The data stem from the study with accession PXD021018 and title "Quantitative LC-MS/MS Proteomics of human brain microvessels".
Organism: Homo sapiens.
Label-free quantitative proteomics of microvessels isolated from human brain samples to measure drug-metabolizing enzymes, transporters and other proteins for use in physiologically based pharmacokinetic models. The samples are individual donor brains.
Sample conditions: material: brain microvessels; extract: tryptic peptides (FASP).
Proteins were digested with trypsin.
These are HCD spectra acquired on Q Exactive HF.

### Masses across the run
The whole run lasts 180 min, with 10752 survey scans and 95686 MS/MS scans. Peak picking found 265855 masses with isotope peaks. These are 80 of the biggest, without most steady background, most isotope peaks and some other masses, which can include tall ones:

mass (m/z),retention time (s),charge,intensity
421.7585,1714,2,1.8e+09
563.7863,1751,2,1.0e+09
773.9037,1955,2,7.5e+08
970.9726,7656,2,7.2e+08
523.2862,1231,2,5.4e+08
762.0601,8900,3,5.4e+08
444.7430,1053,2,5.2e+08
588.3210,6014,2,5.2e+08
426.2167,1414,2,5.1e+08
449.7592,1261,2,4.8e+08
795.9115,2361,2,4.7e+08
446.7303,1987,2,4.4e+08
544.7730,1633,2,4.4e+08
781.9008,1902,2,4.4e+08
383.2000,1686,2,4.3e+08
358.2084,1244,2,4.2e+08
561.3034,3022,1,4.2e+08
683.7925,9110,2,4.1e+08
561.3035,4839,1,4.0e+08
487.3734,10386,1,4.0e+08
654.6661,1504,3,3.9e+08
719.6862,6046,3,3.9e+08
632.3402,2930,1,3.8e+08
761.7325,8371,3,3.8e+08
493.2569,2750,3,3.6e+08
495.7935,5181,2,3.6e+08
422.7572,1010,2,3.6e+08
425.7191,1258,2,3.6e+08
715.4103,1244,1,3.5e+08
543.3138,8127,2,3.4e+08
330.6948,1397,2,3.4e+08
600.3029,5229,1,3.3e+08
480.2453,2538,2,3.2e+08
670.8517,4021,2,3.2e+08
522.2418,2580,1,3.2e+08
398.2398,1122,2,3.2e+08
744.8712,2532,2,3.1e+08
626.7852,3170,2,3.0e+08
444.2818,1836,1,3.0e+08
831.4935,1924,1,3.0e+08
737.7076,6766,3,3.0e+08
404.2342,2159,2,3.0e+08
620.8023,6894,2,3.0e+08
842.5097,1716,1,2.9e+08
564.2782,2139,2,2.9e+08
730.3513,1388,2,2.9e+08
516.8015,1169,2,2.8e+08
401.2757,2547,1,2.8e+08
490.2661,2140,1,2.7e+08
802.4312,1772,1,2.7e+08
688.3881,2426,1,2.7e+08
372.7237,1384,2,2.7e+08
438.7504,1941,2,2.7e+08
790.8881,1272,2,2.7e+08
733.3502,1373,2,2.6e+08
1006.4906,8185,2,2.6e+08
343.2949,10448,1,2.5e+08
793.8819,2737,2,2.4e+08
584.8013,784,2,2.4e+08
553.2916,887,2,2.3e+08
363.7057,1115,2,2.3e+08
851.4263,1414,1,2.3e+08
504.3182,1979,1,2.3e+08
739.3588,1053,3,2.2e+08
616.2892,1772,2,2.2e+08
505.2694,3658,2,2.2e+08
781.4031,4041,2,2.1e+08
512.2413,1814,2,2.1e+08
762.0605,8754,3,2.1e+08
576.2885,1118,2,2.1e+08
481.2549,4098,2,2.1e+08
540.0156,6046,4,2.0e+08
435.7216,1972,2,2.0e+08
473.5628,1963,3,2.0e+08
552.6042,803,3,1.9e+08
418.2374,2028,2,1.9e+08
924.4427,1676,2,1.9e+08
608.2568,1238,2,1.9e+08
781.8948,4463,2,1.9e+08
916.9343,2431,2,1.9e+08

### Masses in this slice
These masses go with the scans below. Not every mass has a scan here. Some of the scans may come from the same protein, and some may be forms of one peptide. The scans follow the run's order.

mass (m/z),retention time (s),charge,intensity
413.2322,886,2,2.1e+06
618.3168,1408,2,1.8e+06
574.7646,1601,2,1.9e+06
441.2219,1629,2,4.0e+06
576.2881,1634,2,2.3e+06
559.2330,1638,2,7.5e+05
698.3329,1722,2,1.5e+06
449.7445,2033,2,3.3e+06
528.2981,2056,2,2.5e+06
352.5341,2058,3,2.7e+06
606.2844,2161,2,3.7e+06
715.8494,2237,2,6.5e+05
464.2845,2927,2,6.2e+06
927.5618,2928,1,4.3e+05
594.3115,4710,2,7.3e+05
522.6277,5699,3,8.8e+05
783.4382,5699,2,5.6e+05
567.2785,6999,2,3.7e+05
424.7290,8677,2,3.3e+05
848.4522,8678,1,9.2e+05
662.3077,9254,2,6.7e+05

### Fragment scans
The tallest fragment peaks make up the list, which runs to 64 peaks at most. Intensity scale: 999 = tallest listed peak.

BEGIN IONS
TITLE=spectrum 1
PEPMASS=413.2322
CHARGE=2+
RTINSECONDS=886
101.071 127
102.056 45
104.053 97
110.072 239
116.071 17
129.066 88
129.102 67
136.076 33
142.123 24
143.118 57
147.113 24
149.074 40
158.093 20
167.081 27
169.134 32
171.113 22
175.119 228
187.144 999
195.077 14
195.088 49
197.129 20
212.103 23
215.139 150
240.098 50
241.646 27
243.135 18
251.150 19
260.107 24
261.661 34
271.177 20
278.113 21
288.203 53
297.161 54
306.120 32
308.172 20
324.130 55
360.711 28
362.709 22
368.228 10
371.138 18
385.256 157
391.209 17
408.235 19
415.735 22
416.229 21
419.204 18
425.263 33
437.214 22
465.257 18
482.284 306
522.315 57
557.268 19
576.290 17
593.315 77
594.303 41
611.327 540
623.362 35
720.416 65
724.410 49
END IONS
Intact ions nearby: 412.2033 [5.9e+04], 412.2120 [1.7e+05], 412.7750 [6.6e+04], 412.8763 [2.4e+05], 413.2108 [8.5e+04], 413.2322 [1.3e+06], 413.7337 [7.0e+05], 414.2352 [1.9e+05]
Top candidate: TLEGHLR
Posterior probability: 0.99
Source protein: Flotillin-2 (FLOT2, Q14254)
Peak annotations:
175.12,y1
288.20,y2
425.26,y3
482.28,y4
241.65,y4²⁺
611.33,y5
724.41,y6
362.71,y6²⁺
215.14,b2
158.09,y1-NH3
271.18,y2-NH3
408.24,y3-NH3
465.26,y4-NH3
593.32,y5-H2O
594.30,y5-NH3
297.16,y5-H2O²⁺
197.13,b2-H2O
187.14,a2
195.09,internal GH
243.14,internal LE
251.15,internal HL
306.12,internal EGH-H2O
308.17,internal GHL
324.13,internal EGH
437.21,internal LEGH
102.06,immonium E
110.07,immonium H

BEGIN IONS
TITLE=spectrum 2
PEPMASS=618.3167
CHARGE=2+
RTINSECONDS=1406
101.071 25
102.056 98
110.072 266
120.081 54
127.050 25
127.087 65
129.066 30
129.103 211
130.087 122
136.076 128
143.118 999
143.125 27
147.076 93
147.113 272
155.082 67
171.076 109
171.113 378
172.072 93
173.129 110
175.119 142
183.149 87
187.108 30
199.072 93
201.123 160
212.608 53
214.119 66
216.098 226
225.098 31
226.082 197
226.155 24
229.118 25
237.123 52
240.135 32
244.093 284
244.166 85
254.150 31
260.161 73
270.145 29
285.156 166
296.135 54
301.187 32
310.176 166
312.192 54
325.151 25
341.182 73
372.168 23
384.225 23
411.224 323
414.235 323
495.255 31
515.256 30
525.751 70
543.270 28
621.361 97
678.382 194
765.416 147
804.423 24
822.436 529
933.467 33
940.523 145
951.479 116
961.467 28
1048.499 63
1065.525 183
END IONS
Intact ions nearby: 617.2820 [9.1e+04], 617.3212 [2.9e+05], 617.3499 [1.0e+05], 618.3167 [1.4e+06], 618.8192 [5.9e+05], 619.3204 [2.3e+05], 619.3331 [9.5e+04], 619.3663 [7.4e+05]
Top candidate: AVNEGSGPITYK
Posterior probability: 0.99
Source protein: Platelet endothelial cell adhesion molecule (PECAM1, P16284)
Peak annotations:
147.11,y1
310.18,y2
411.22,y3
621.36,y5
678.38,y6
765.42,y7
822.44,y8
951.48,y9
1065.53,y10
171.11,b2
285.16,b3
129.10,y1-H2O
130.09,y1-NH3
804.42,y8-H2O
933.47,y9-H2O
1048.50,y10-NH3
143.12,a2
127.09,internal GP-CO
155.08,internal GP
214.12,internal VN
216.10,internal NE-CO
226.08,internal NE-H2O
244.09,internal NE
312.19,internal PIT
102.06,immonium E
136.08,immonium Y

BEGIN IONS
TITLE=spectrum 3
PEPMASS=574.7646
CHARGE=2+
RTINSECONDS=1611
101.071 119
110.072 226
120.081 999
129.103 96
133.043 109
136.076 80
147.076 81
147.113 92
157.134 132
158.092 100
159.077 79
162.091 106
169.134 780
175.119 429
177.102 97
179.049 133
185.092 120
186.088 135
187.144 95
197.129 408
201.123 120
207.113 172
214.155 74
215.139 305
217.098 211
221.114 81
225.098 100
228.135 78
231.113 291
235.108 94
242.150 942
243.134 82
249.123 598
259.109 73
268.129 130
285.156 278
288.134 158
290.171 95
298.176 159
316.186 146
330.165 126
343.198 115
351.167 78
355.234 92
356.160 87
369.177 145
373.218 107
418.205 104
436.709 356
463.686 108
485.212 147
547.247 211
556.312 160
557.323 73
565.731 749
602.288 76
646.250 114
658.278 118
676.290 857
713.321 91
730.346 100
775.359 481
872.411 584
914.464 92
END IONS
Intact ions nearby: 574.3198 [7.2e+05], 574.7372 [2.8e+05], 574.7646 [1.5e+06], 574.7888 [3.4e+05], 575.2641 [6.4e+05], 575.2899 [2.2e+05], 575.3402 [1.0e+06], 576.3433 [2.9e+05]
Top candidate: EFPVEEQDR
Posterior probability: 0.99
Source protein: Platelet endothelial cell adhesion molecule (PECAM1, P16284)
Peak annotations:
175.12,y1
418.21,y3
547.25,y4
676.29,y5
775.36,y6
872.41,y7
436.71,y7²⁺
602.29,b5
158.09,y1-NH3
658.28,y5-H2O
259.11,b2-H2O
356.16,b3-H2O
713.32,b6-H2O
249.12,a2
101.07,immonium Q
120.08,immonium F

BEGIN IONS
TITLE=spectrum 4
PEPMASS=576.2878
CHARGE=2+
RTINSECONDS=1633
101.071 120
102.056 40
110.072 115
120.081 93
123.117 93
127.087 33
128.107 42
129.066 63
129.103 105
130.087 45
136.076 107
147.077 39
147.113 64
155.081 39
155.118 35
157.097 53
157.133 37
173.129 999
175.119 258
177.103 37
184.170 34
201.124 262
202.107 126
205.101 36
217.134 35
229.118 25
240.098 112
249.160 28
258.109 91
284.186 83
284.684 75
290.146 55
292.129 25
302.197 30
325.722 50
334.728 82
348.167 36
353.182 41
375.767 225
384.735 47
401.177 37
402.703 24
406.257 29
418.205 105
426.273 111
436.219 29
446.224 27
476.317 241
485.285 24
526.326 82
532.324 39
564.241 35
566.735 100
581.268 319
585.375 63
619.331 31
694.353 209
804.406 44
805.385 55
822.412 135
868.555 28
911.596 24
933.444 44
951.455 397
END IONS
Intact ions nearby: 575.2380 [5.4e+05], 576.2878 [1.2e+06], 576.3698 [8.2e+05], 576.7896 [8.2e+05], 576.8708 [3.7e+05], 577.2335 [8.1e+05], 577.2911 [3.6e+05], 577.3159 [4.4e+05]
Top candidate: TVEQIYQDR
Posterior probability: 0.99
Source protein: Flotillin-2 (FLOT2, Q14254)
Peak annotations:
175.12,y1
290.15,y2
418.21,y3
581.27,y4
694.35,y5
822.41,y6
951.46,y7
201.12,b2
401.18,y3-NH3
564.24,y4-NH3
804.41,y6-H2O
805.39,y6-NH3
402.70,y6-H2O²⁺
933.44,y7-H2O
173.13,a2
229.12,internal VE
240.10,internal EQ-H2O
258.11,internal EQ
292.13,internal YQ
101.07,immonium Q
102.06,immonium E
136.08,immonium Y

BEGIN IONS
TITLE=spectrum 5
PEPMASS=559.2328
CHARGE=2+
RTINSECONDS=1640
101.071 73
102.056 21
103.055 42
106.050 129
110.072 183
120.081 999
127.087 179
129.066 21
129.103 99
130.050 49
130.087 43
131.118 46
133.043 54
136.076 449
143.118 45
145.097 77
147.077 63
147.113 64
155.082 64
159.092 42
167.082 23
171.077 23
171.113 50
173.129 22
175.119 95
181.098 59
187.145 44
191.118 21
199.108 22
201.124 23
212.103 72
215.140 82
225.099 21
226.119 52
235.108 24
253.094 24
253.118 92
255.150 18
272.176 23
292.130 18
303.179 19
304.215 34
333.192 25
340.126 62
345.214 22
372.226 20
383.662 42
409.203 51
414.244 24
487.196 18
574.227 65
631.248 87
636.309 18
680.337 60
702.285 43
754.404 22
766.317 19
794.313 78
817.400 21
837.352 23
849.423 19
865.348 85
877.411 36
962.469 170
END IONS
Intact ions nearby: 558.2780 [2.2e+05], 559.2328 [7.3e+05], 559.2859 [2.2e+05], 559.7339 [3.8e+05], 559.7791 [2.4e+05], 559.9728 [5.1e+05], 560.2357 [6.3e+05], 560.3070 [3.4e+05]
Top candidate: YQSHDYAFS
Posterior probability: 0.60
Source protein: Prenylcysteine oxidase 1 (PCYOX1, Q9UHG3), if the peptide is right
Peak annotations:
106.05,y1
253.12,y2
292.13,b2
631.25,b5
794.31,b6
865.35,b7
235.11,y2-H2O
766.32,a6
837.35,a7
225.10,internal SH
253.09,internal HD
340.13,internal SHD
487.20,internal HDYA
101.07,immonium Q
110.07,immonium H
120.08,immonium F
136.08,immonium Y

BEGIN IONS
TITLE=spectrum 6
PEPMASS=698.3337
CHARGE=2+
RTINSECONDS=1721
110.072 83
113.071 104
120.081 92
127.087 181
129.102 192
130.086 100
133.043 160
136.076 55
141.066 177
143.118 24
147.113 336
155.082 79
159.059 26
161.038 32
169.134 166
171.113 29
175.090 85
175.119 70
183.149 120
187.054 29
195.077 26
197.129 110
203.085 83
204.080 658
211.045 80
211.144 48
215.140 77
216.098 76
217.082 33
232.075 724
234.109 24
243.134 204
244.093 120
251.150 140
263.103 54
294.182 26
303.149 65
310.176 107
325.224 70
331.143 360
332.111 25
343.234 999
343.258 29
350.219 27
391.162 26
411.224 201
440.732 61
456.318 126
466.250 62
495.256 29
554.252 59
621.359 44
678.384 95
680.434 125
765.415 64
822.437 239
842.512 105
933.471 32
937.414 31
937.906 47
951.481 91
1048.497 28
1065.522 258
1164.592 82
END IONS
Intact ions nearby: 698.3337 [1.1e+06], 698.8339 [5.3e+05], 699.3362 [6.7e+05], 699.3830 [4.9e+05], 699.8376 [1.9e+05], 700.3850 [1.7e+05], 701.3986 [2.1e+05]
Compared with scan 2, the neutral mass is about 160.03 Da heavier. The peaks in common include scan 2's y2, y3, y5, y6, y7, y8, y9 and y10. Moved by the same mass: scan 2's b2 to 331.14 (b3 here).
Top candidate: C[Carbamidomethyl]AVNEGSGPITYK
Posterior probability: 0.99
Source protein: Platelet endothelial cell adhesion molecule (PECAM1, P16284)
Peak annotations:
147.11,y1
310.18,y2
411.22,y3
621.36,y5
678.38,y6
765.42,y7
822.44,y8
951.48,y9
1065.52,y10
1164.59,y11
232.08,b2
331.14,b3
129.10,y1-H2O
130.09,y1-NH3
933.47,y9-H2O
1048.50,y10-NH3
133.04,a1
204.08,a2
303.15,a3
127.09,internal GP-CO
143.12,internal AV-CO
155.08,internal GP
171.11,internal AV
183.15,internal PI-CO
197.13,internal IT-H2O
211.14,internal PI
215.14,internal IT
216.10,internal NE-CO
244.09,internal NE
136.08,immonium Y

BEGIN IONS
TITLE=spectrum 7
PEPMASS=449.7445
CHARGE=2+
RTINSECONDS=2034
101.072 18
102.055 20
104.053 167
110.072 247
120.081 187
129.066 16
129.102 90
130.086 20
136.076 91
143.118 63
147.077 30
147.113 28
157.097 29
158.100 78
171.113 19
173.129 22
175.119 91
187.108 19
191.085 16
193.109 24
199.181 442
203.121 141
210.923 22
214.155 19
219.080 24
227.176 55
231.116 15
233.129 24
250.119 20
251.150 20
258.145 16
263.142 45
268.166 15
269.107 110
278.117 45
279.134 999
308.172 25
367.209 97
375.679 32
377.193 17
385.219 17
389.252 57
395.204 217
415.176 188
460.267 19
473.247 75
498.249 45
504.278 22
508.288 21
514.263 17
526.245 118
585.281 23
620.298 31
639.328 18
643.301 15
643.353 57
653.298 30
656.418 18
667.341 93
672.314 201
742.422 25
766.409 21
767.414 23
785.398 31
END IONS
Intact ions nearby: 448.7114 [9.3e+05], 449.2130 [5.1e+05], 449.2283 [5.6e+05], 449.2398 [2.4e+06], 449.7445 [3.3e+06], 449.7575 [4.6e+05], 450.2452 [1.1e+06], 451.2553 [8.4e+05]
Top candidate: IISGIHMQ
Posterior probability: 0.80
Source protein: Platelet endothelial cell adhesion molecule (PECAM1, P16284), if the peptide is right
Peak annotations:
147.08,y1
278.12,y2
415.18,y3
585.28,y5
672.31,y6
785.40,y7
227.18,b2
129.07,y1-H2O
199.18,a2
258.15,internal ISG
308.17,internal GIH
395.20,internal SGIH
101.07,immonium Q
104.05,immonium M
110.07,immonium H

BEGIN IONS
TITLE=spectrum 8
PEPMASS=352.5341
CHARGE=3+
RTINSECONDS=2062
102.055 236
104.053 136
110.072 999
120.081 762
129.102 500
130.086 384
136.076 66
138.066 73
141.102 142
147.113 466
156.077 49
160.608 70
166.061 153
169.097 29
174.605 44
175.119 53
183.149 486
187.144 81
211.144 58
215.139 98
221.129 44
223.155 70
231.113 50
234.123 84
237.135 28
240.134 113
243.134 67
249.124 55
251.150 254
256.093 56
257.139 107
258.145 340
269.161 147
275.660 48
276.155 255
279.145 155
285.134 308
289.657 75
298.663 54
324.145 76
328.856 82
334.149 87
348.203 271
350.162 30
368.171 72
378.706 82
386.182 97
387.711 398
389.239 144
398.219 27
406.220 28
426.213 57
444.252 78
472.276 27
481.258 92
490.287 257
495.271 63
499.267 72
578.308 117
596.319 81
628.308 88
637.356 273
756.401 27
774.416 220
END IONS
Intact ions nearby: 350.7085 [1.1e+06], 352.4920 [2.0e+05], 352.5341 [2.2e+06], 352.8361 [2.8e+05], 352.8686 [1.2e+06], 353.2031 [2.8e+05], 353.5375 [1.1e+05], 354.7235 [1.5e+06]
Top candidate: APIHFTIEK
Posterior probability: 0.99
Source protein: Platelet endothelial cell adhesion molecule (PECAM1, P16284)
Peak annotations:
147.11,y1
276.16,y2
389.24,y3
490.29,y4
637.36,y5
774.42,y6
387.71,y6²⁺
444.25,y7²⁺
328.86,y8³⁺
169.10,b2
129.10,y1-H2O
130.09,y1-NH3
258.15,y2-H2O
472.28,y4-H2O
237.14,y4-NH3²⁺
756.40,y6-H2O
378.71,y6-H2O²⁺
141.10,a2
183.15,internal PI-CO
187.14,internal TI-CO
211.14,internal PI
215.14,internal TI
221.13,internal FT-CO
223.16,internal IH-CO
231.11,internal FT-H2O
243.13,internal IE
249.12,internal FT
251.15,internal IH
257.14,internal HF-CO
285.13,internal HF
348.20,internal PIH
368.17,internal HFT-H2O
386.18,internal HFT
398.22,internal IHF
495.27,internal PIHF
499.27,internal IHFT
596.32,internal PIHFT
102.06,immonium E
110.07,immonium H
120.08,immonium F

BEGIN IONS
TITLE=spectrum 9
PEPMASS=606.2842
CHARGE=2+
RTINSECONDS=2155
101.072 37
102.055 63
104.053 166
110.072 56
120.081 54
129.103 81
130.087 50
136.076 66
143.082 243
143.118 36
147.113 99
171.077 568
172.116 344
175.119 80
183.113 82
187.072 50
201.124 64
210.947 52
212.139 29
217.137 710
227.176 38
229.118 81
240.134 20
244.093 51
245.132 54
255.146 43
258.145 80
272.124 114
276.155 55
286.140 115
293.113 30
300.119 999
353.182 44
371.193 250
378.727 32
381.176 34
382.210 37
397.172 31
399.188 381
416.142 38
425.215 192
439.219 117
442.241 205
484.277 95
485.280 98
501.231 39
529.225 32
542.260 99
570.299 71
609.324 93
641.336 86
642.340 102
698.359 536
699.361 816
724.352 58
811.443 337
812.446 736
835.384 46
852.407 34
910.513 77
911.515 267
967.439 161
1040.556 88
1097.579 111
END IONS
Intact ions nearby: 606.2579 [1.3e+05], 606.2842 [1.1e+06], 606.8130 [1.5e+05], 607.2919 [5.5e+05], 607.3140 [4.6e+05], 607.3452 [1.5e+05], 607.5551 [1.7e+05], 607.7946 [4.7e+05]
Top candidate: MIDQDGLYEK
Posterior probability: 0.98
Source protein: Prenylcysteine oxidase 1 (PCYOX1, Q9UHG3)
Peak annotations:
147.11,y1
276.16,y2
439.22,y3
609.32,y5
724.35,y6
852.41,y7
967.44,y8
245.13,b2
129.10,y1-H2O
130.09,y1-NH3
258.15,y2-H2O
835.38,y7-NH3
217.14,a2
101.07,immonium Q
102.06,immonium E
104.05,immonium M
136.08,immonium Y

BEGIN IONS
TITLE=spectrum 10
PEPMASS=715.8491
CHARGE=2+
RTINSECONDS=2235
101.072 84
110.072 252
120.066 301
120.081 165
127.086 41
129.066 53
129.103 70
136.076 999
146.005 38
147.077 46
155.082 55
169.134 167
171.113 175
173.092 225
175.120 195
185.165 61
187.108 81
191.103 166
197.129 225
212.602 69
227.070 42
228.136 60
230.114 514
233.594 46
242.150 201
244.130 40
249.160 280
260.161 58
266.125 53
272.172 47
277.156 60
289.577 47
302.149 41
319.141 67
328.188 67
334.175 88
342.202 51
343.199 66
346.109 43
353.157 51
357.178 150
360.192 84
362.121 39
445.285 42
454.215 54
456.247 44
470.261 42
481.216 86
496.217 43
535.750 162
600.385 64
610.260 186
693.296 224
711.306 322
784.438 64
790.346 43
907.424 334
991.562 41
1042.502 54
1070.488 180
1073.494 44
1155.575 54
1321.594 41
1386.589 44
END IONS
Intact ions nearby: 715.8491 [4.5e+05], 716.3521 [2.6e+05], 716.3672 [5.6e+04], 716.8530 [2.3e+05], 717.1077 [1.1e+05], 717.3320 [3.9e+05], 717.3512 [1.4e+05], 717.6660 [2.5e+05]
Top candidate: SQHQETPVYLGAT
Posterior probability: 0.99
Source protein: Ectonucleoside triphosphate diphosphohydrolase 1 (ENTPD1, P49961)
Peak annotations:
120.07,y1
191.10,y2
353.16,b3
481.22,b4
610.26,b5
711.31,b6
907.42,b8
454.22,b8²⁺
1070.49,b9
535.75,b9²⁺
173.09,y2-H2O
230.11,y3-H2O
343.20,y4-H2O
693.30,b6-H2O
790.35,b7-H2O
1042.50,a9
129.07,internal GA
169.13,internal PV-CO
171.11,internal LG
197.13,internal PV
242.15,internal LGA
249.16,internal YL-CO
266.13,internal QH
277.16,internal YL
334.18,internal YLG
360.19,internal PVY
496.22,internal HQET
101.07,immonium Q
110.07,immonium H
136.08,immonium Y

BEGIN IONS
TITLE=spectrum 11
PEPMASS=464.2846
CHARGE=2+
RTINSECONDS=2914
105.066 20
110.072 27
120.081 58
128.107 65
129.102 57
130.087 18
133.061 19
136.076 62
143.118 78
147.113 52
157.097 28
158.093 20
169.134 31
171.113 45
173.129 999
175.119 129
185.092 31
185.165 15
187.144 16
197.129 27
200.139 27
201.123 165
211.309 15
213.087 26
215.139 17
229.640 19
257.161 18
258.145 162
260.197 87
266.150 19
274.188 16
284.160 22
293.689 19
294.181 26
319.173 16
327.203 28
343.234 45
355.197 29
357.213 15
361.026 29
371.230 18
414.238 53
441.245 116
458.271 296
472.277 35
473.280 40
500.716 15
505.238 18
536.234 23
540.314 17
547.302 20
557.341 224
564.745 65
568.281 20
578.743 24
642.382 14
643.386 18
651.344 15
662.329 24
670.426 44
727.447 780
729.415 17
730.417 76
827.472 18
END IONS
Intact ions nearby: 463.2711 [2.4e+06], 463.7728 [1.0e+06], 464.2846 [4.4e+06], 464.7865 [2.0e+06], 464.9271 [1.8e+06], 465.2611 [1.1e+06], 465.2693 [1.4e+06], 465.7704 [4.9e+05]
Top candidate: SIGIVPSVR
Posterior probability: 0.99
Source protein: Prenylcysteine oxidase 1 (PCYOX1, Q9UHG3)
Peak annotations:
175.12,y1
274.19,y2
458.27,y4
229.64,y4²⁺
557.34,y5
670.43,y6
727.45,y7
201.12,b2
258.15,b3
371.23,b4
158.09,y1-NH3
257.16,y2-NH3
441.25,y4-NH3
540.31,y5-NH3
327.20,y6-NH3²⁺
173.13,a2
343.23,a4
143.12,internal IG-CO
157.10,internal PS-CO
169.13,internal VP-CO
171.11,internal IG
185.09,internal PS
197.13,internal VP
266.15,internal VPS-H2O
284.16,internal VPS

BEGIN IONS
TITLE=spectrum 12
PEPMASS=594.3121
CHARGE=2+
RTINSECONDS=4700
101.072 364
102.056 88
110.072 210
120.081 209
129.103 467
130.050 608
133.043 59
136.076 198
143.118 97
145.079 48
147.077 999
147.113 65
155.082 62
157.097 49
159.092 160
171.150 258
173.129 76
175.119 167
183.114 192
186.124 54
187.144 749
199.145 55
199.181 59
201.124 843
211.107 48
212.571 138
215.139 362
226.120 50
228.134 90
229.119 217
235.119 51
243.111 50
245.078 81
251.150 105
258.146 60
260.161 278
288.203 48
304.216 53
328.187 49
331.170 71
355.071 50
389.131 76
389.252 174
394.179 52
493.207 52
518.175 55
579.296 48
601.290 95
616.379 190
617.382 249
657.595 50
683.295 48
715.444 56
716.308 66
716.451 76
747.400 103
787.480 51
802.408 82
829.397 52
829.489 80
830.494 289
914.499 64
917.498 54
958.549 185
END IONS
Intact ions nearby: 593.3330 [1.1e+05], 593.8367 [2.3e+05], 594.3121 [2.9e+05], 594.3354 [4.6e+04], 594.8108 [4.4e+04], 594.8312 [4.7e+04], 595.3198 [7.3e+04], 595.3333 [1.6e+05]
Top candidate: VVESGEDIVLQ
Posterior probability: 0.99
Source protein: Platelet endothelial cell adhesion molecule (PECAM1, P16284)
Peak annotations:
147.08,y1
260.16,y2
199.15,b2
328.19,b3
716.31,b7
829.40,b8
130.05,y1-NH3
171.15,a2
389.13,internal SGED
101.07,immonium Q
102.06,immonium E

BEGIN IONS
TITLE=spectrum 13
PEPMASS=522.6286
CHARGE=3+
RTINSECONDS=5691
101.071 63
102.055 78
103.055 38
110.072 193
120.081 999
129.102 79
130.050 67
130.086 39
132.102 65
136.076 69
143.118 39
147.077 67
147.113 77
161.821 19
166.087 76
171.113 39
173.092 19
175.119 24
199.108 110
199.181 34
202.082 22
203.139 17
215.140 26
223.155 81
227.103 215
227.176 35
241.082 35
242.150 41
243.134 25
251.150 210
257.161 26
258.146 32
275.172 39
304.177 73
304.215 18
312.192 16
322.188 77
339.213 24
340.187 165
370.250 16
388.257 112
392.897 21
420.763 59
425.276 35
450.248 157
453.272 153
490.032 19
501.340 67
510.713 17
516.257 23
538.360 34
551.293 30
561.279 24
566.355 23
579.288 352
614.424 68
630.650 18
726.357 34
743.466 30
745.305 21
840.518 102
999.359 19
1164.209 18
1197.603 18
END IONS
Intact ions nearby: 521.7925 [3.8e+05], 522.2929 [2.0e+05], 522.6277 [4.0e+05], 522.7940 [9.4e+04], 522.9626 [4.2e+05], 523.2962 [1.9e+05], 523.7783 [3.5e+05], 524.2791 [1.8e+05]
Top candidate: HLAQEFPEIIIQK
Posterior probability: 0.99
Source protein: Platelet endothelial cell adhesion molecule (PECAM1, P16284)
Peak annotations:
147.11,y1
275.17,y2
388.26,y3
501.34,y4
614.42,y5
743.47,y6
840.52,y7
420.76,y7²⁺
251.15,b2
322.19,b3
450.25,b4
579.29,b5
726.36,b6
129.10,y1-H2O
130.09,y1-NH3
257.16,y2-H2O
258.15,y2-NH3
304.18,b3-H2O
561.28,b5-H2O
223.16,a2
551.29,a5
199.11,internal PE-CO
199.18,internal II-CO
215.14,internal EI-CO
227.10,internal PE
227.18,internal II
242.15,internal IQ
243.13,internal EI
340.19,internal PEI
453.27,internal PEII
566.36,internal PEIII
101.07,immonium Q
102.06,immonium E
110.07,immonium H
120.08,immonium F

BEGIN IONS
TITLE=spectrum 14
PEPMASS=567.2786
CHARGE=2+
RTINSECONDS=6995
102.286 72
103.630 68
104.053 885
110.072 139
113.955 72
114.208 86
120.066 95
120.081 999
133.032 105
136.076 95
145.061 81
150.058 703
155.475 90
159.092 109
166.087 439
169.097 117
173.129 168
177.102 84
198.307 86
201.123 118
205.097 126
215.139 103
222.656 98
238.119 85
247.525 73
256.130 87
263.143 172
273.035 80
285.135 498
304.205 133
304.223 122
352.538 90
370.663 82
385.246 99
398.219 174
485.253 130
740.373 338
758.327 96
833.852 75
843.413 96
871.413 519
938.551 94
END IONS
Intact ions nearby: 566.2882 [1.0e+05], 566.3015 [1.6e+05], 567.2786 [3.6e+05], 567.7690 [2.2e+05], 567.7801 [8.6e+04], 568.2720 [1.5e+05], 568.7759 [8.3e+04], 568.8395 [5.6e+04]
Top candidate: FHISPTGMIM
Posterior probability: 0.99
Source protein: Platelet endothelial cell adhesion molecule (PECAM1, P16284)
Peak annotations:
150.06,y1
263.14,y2
285.14,b2
398.22,b3
485.25,b4
740.37,b7
871.41,b8
843.41,a8
173.13,internal IS-CO
201.12,internal IS
238.12,internal PTG-H2O
256.13,internal PTG
104.05,immonium M
110.07,immonium H
120.08,immonium F

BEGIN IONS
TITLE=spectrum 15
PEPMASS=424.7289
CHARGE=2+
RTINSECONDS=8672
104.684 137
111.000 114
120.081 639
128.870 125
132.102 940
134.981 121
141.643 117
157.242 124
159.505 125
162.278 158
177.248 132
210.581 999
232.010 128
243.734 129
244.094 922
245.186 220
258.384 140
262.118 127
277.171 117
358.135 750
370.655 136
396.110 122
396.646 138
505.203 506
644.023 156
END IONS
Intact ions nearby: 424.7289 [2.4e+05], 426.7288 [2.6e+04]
Top candidate: DQNFVIL
Posterior probability: 0.98
Source protein: Platelet endothelial cell adhesion molecule (PECAM1, P16284)
Peak annotations:
132.10,y1
245.19,y2
244.09,b2
358.14,b3
505.20,b4
262.12,internal NF
120.08,immonium F

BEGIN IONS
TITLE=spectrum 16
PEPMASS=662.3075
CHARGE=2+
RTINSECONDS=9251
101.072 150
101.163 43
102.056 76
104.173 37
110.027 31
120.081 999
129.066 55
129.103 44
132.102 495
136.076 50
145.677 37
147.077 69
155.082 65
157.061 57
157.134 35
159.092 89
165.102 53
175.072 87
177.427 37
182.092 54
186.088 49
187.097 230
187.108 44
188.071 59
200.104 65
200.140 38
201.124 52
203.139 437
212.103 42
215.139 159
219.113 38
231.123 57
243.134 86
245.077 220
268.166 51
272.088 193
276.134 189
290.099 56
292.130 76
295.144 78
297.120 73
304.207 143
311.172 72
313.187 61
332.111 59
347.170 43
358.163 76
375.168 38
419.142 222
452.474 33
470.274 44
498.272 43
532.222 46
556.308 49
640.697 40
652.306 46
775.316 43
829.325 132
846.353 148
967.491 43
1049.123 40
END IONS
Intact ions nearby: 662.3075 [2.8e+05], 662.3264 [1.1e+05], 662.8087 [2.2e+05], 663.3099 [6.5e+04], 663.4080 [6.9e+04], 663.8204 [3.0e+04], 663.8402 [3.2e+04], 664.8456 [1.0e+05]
Top candidate: SSDEIENAFQAL
Posterior probability: 0.99
Source protein: Spectrin alpha chain, erythrocytic 1 (SPTA1, P02549)
Peak annotations:
132.10,y1
203.14,y2
175.07,b2
290.10,b3
419.14,b4
532.22,b5
775.32,b7
846.35,b8
313.19,y3-H2O
157.06,b2-H2O
272.09,b3-H2O
829.33,b8-NH3
147.08,a2
186.09,internal NA
200.10,internal QA
215.14,internal EI-CO
219.11,internal AF
243.13,internal EI
245.08,internal DE
276.13,internal FQ
332.11,internal SDE
347.17,internal AFQ
358.16,internal DEI
101.07,immonium Q
102.06,immonium E
120.08,immonium F

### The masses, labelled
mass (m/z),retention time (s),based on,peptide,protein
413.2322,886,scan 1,TLEGHLR,FLOT2
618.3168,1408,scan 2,AVNEGSGPITYK,PECAM1
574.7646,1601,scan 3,EFPVEEQDR,PECAM1
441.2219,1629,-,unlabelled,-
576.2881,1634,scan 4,TVEQIYQDR,FLOT2
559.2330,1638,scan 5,YQSHDYAFS (uncertain),"PCYOX1, if the peptide is right"
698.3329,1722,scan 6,C[Carbamidomethyl]AVNEGSGPITYK,PECAM1
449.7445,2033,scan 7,IISGIHMQ (uncertain),"PECAM1, if the peptide is right"
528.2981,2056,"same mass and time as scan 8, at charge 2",APIHFTIEK,PECAM1
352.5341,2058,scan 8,APIHFTIEK,PECAM1
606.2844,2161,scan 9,MIDQDGLYEK,PCYOX1
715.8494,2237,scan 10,SQHQETPVYLGAT,ENTPD1
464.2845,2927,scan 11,SIGIVPSVR,PCYOX1
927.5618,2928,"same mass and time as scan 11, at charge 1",SIGIVPSVR,PCYOX1
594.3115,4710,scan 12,VVESGEDIVLQ,PECAM1
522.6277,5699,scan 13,HLAQEFPEIIIQK,PECAM1
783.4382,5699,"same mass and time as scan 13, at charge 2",HLAQEFPEIIIQK,PECAM1
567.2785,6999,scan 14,FHISPTGMIM,PECAM1
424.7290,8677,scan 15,DQNFVIL,PECAM1
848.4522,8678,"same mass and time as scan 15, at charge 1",DQNFVIL,PECAM1
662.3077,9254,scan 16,SSDEIENAFQAL,SPTA1

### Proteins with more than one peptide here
- Scans 1 and 4: 2 peptides of Flotillin-2 (FLOT2, Q14254). These scans cover residues 106-112 and 119-127 of its 428 residues.
- Scans 2, 3, 6, 8, 12, 13, 14 and 15: 8 peptides of Platelet endothelial cell adhesion molecule (PECAM1, P16284). These scans cover residues 159-167, 185-200, 238-247, 262-274 and 512-535 of its 738 residues. Scan 7 may belong here too.
- Scans 9 and 11: 2 peptides of Prenylcysteine oxidase 1 (PCYOX1, Q9UHG3). These scans cover residues 382-390 and 491-500 of its 505 residues. Scan 5 may belong here too.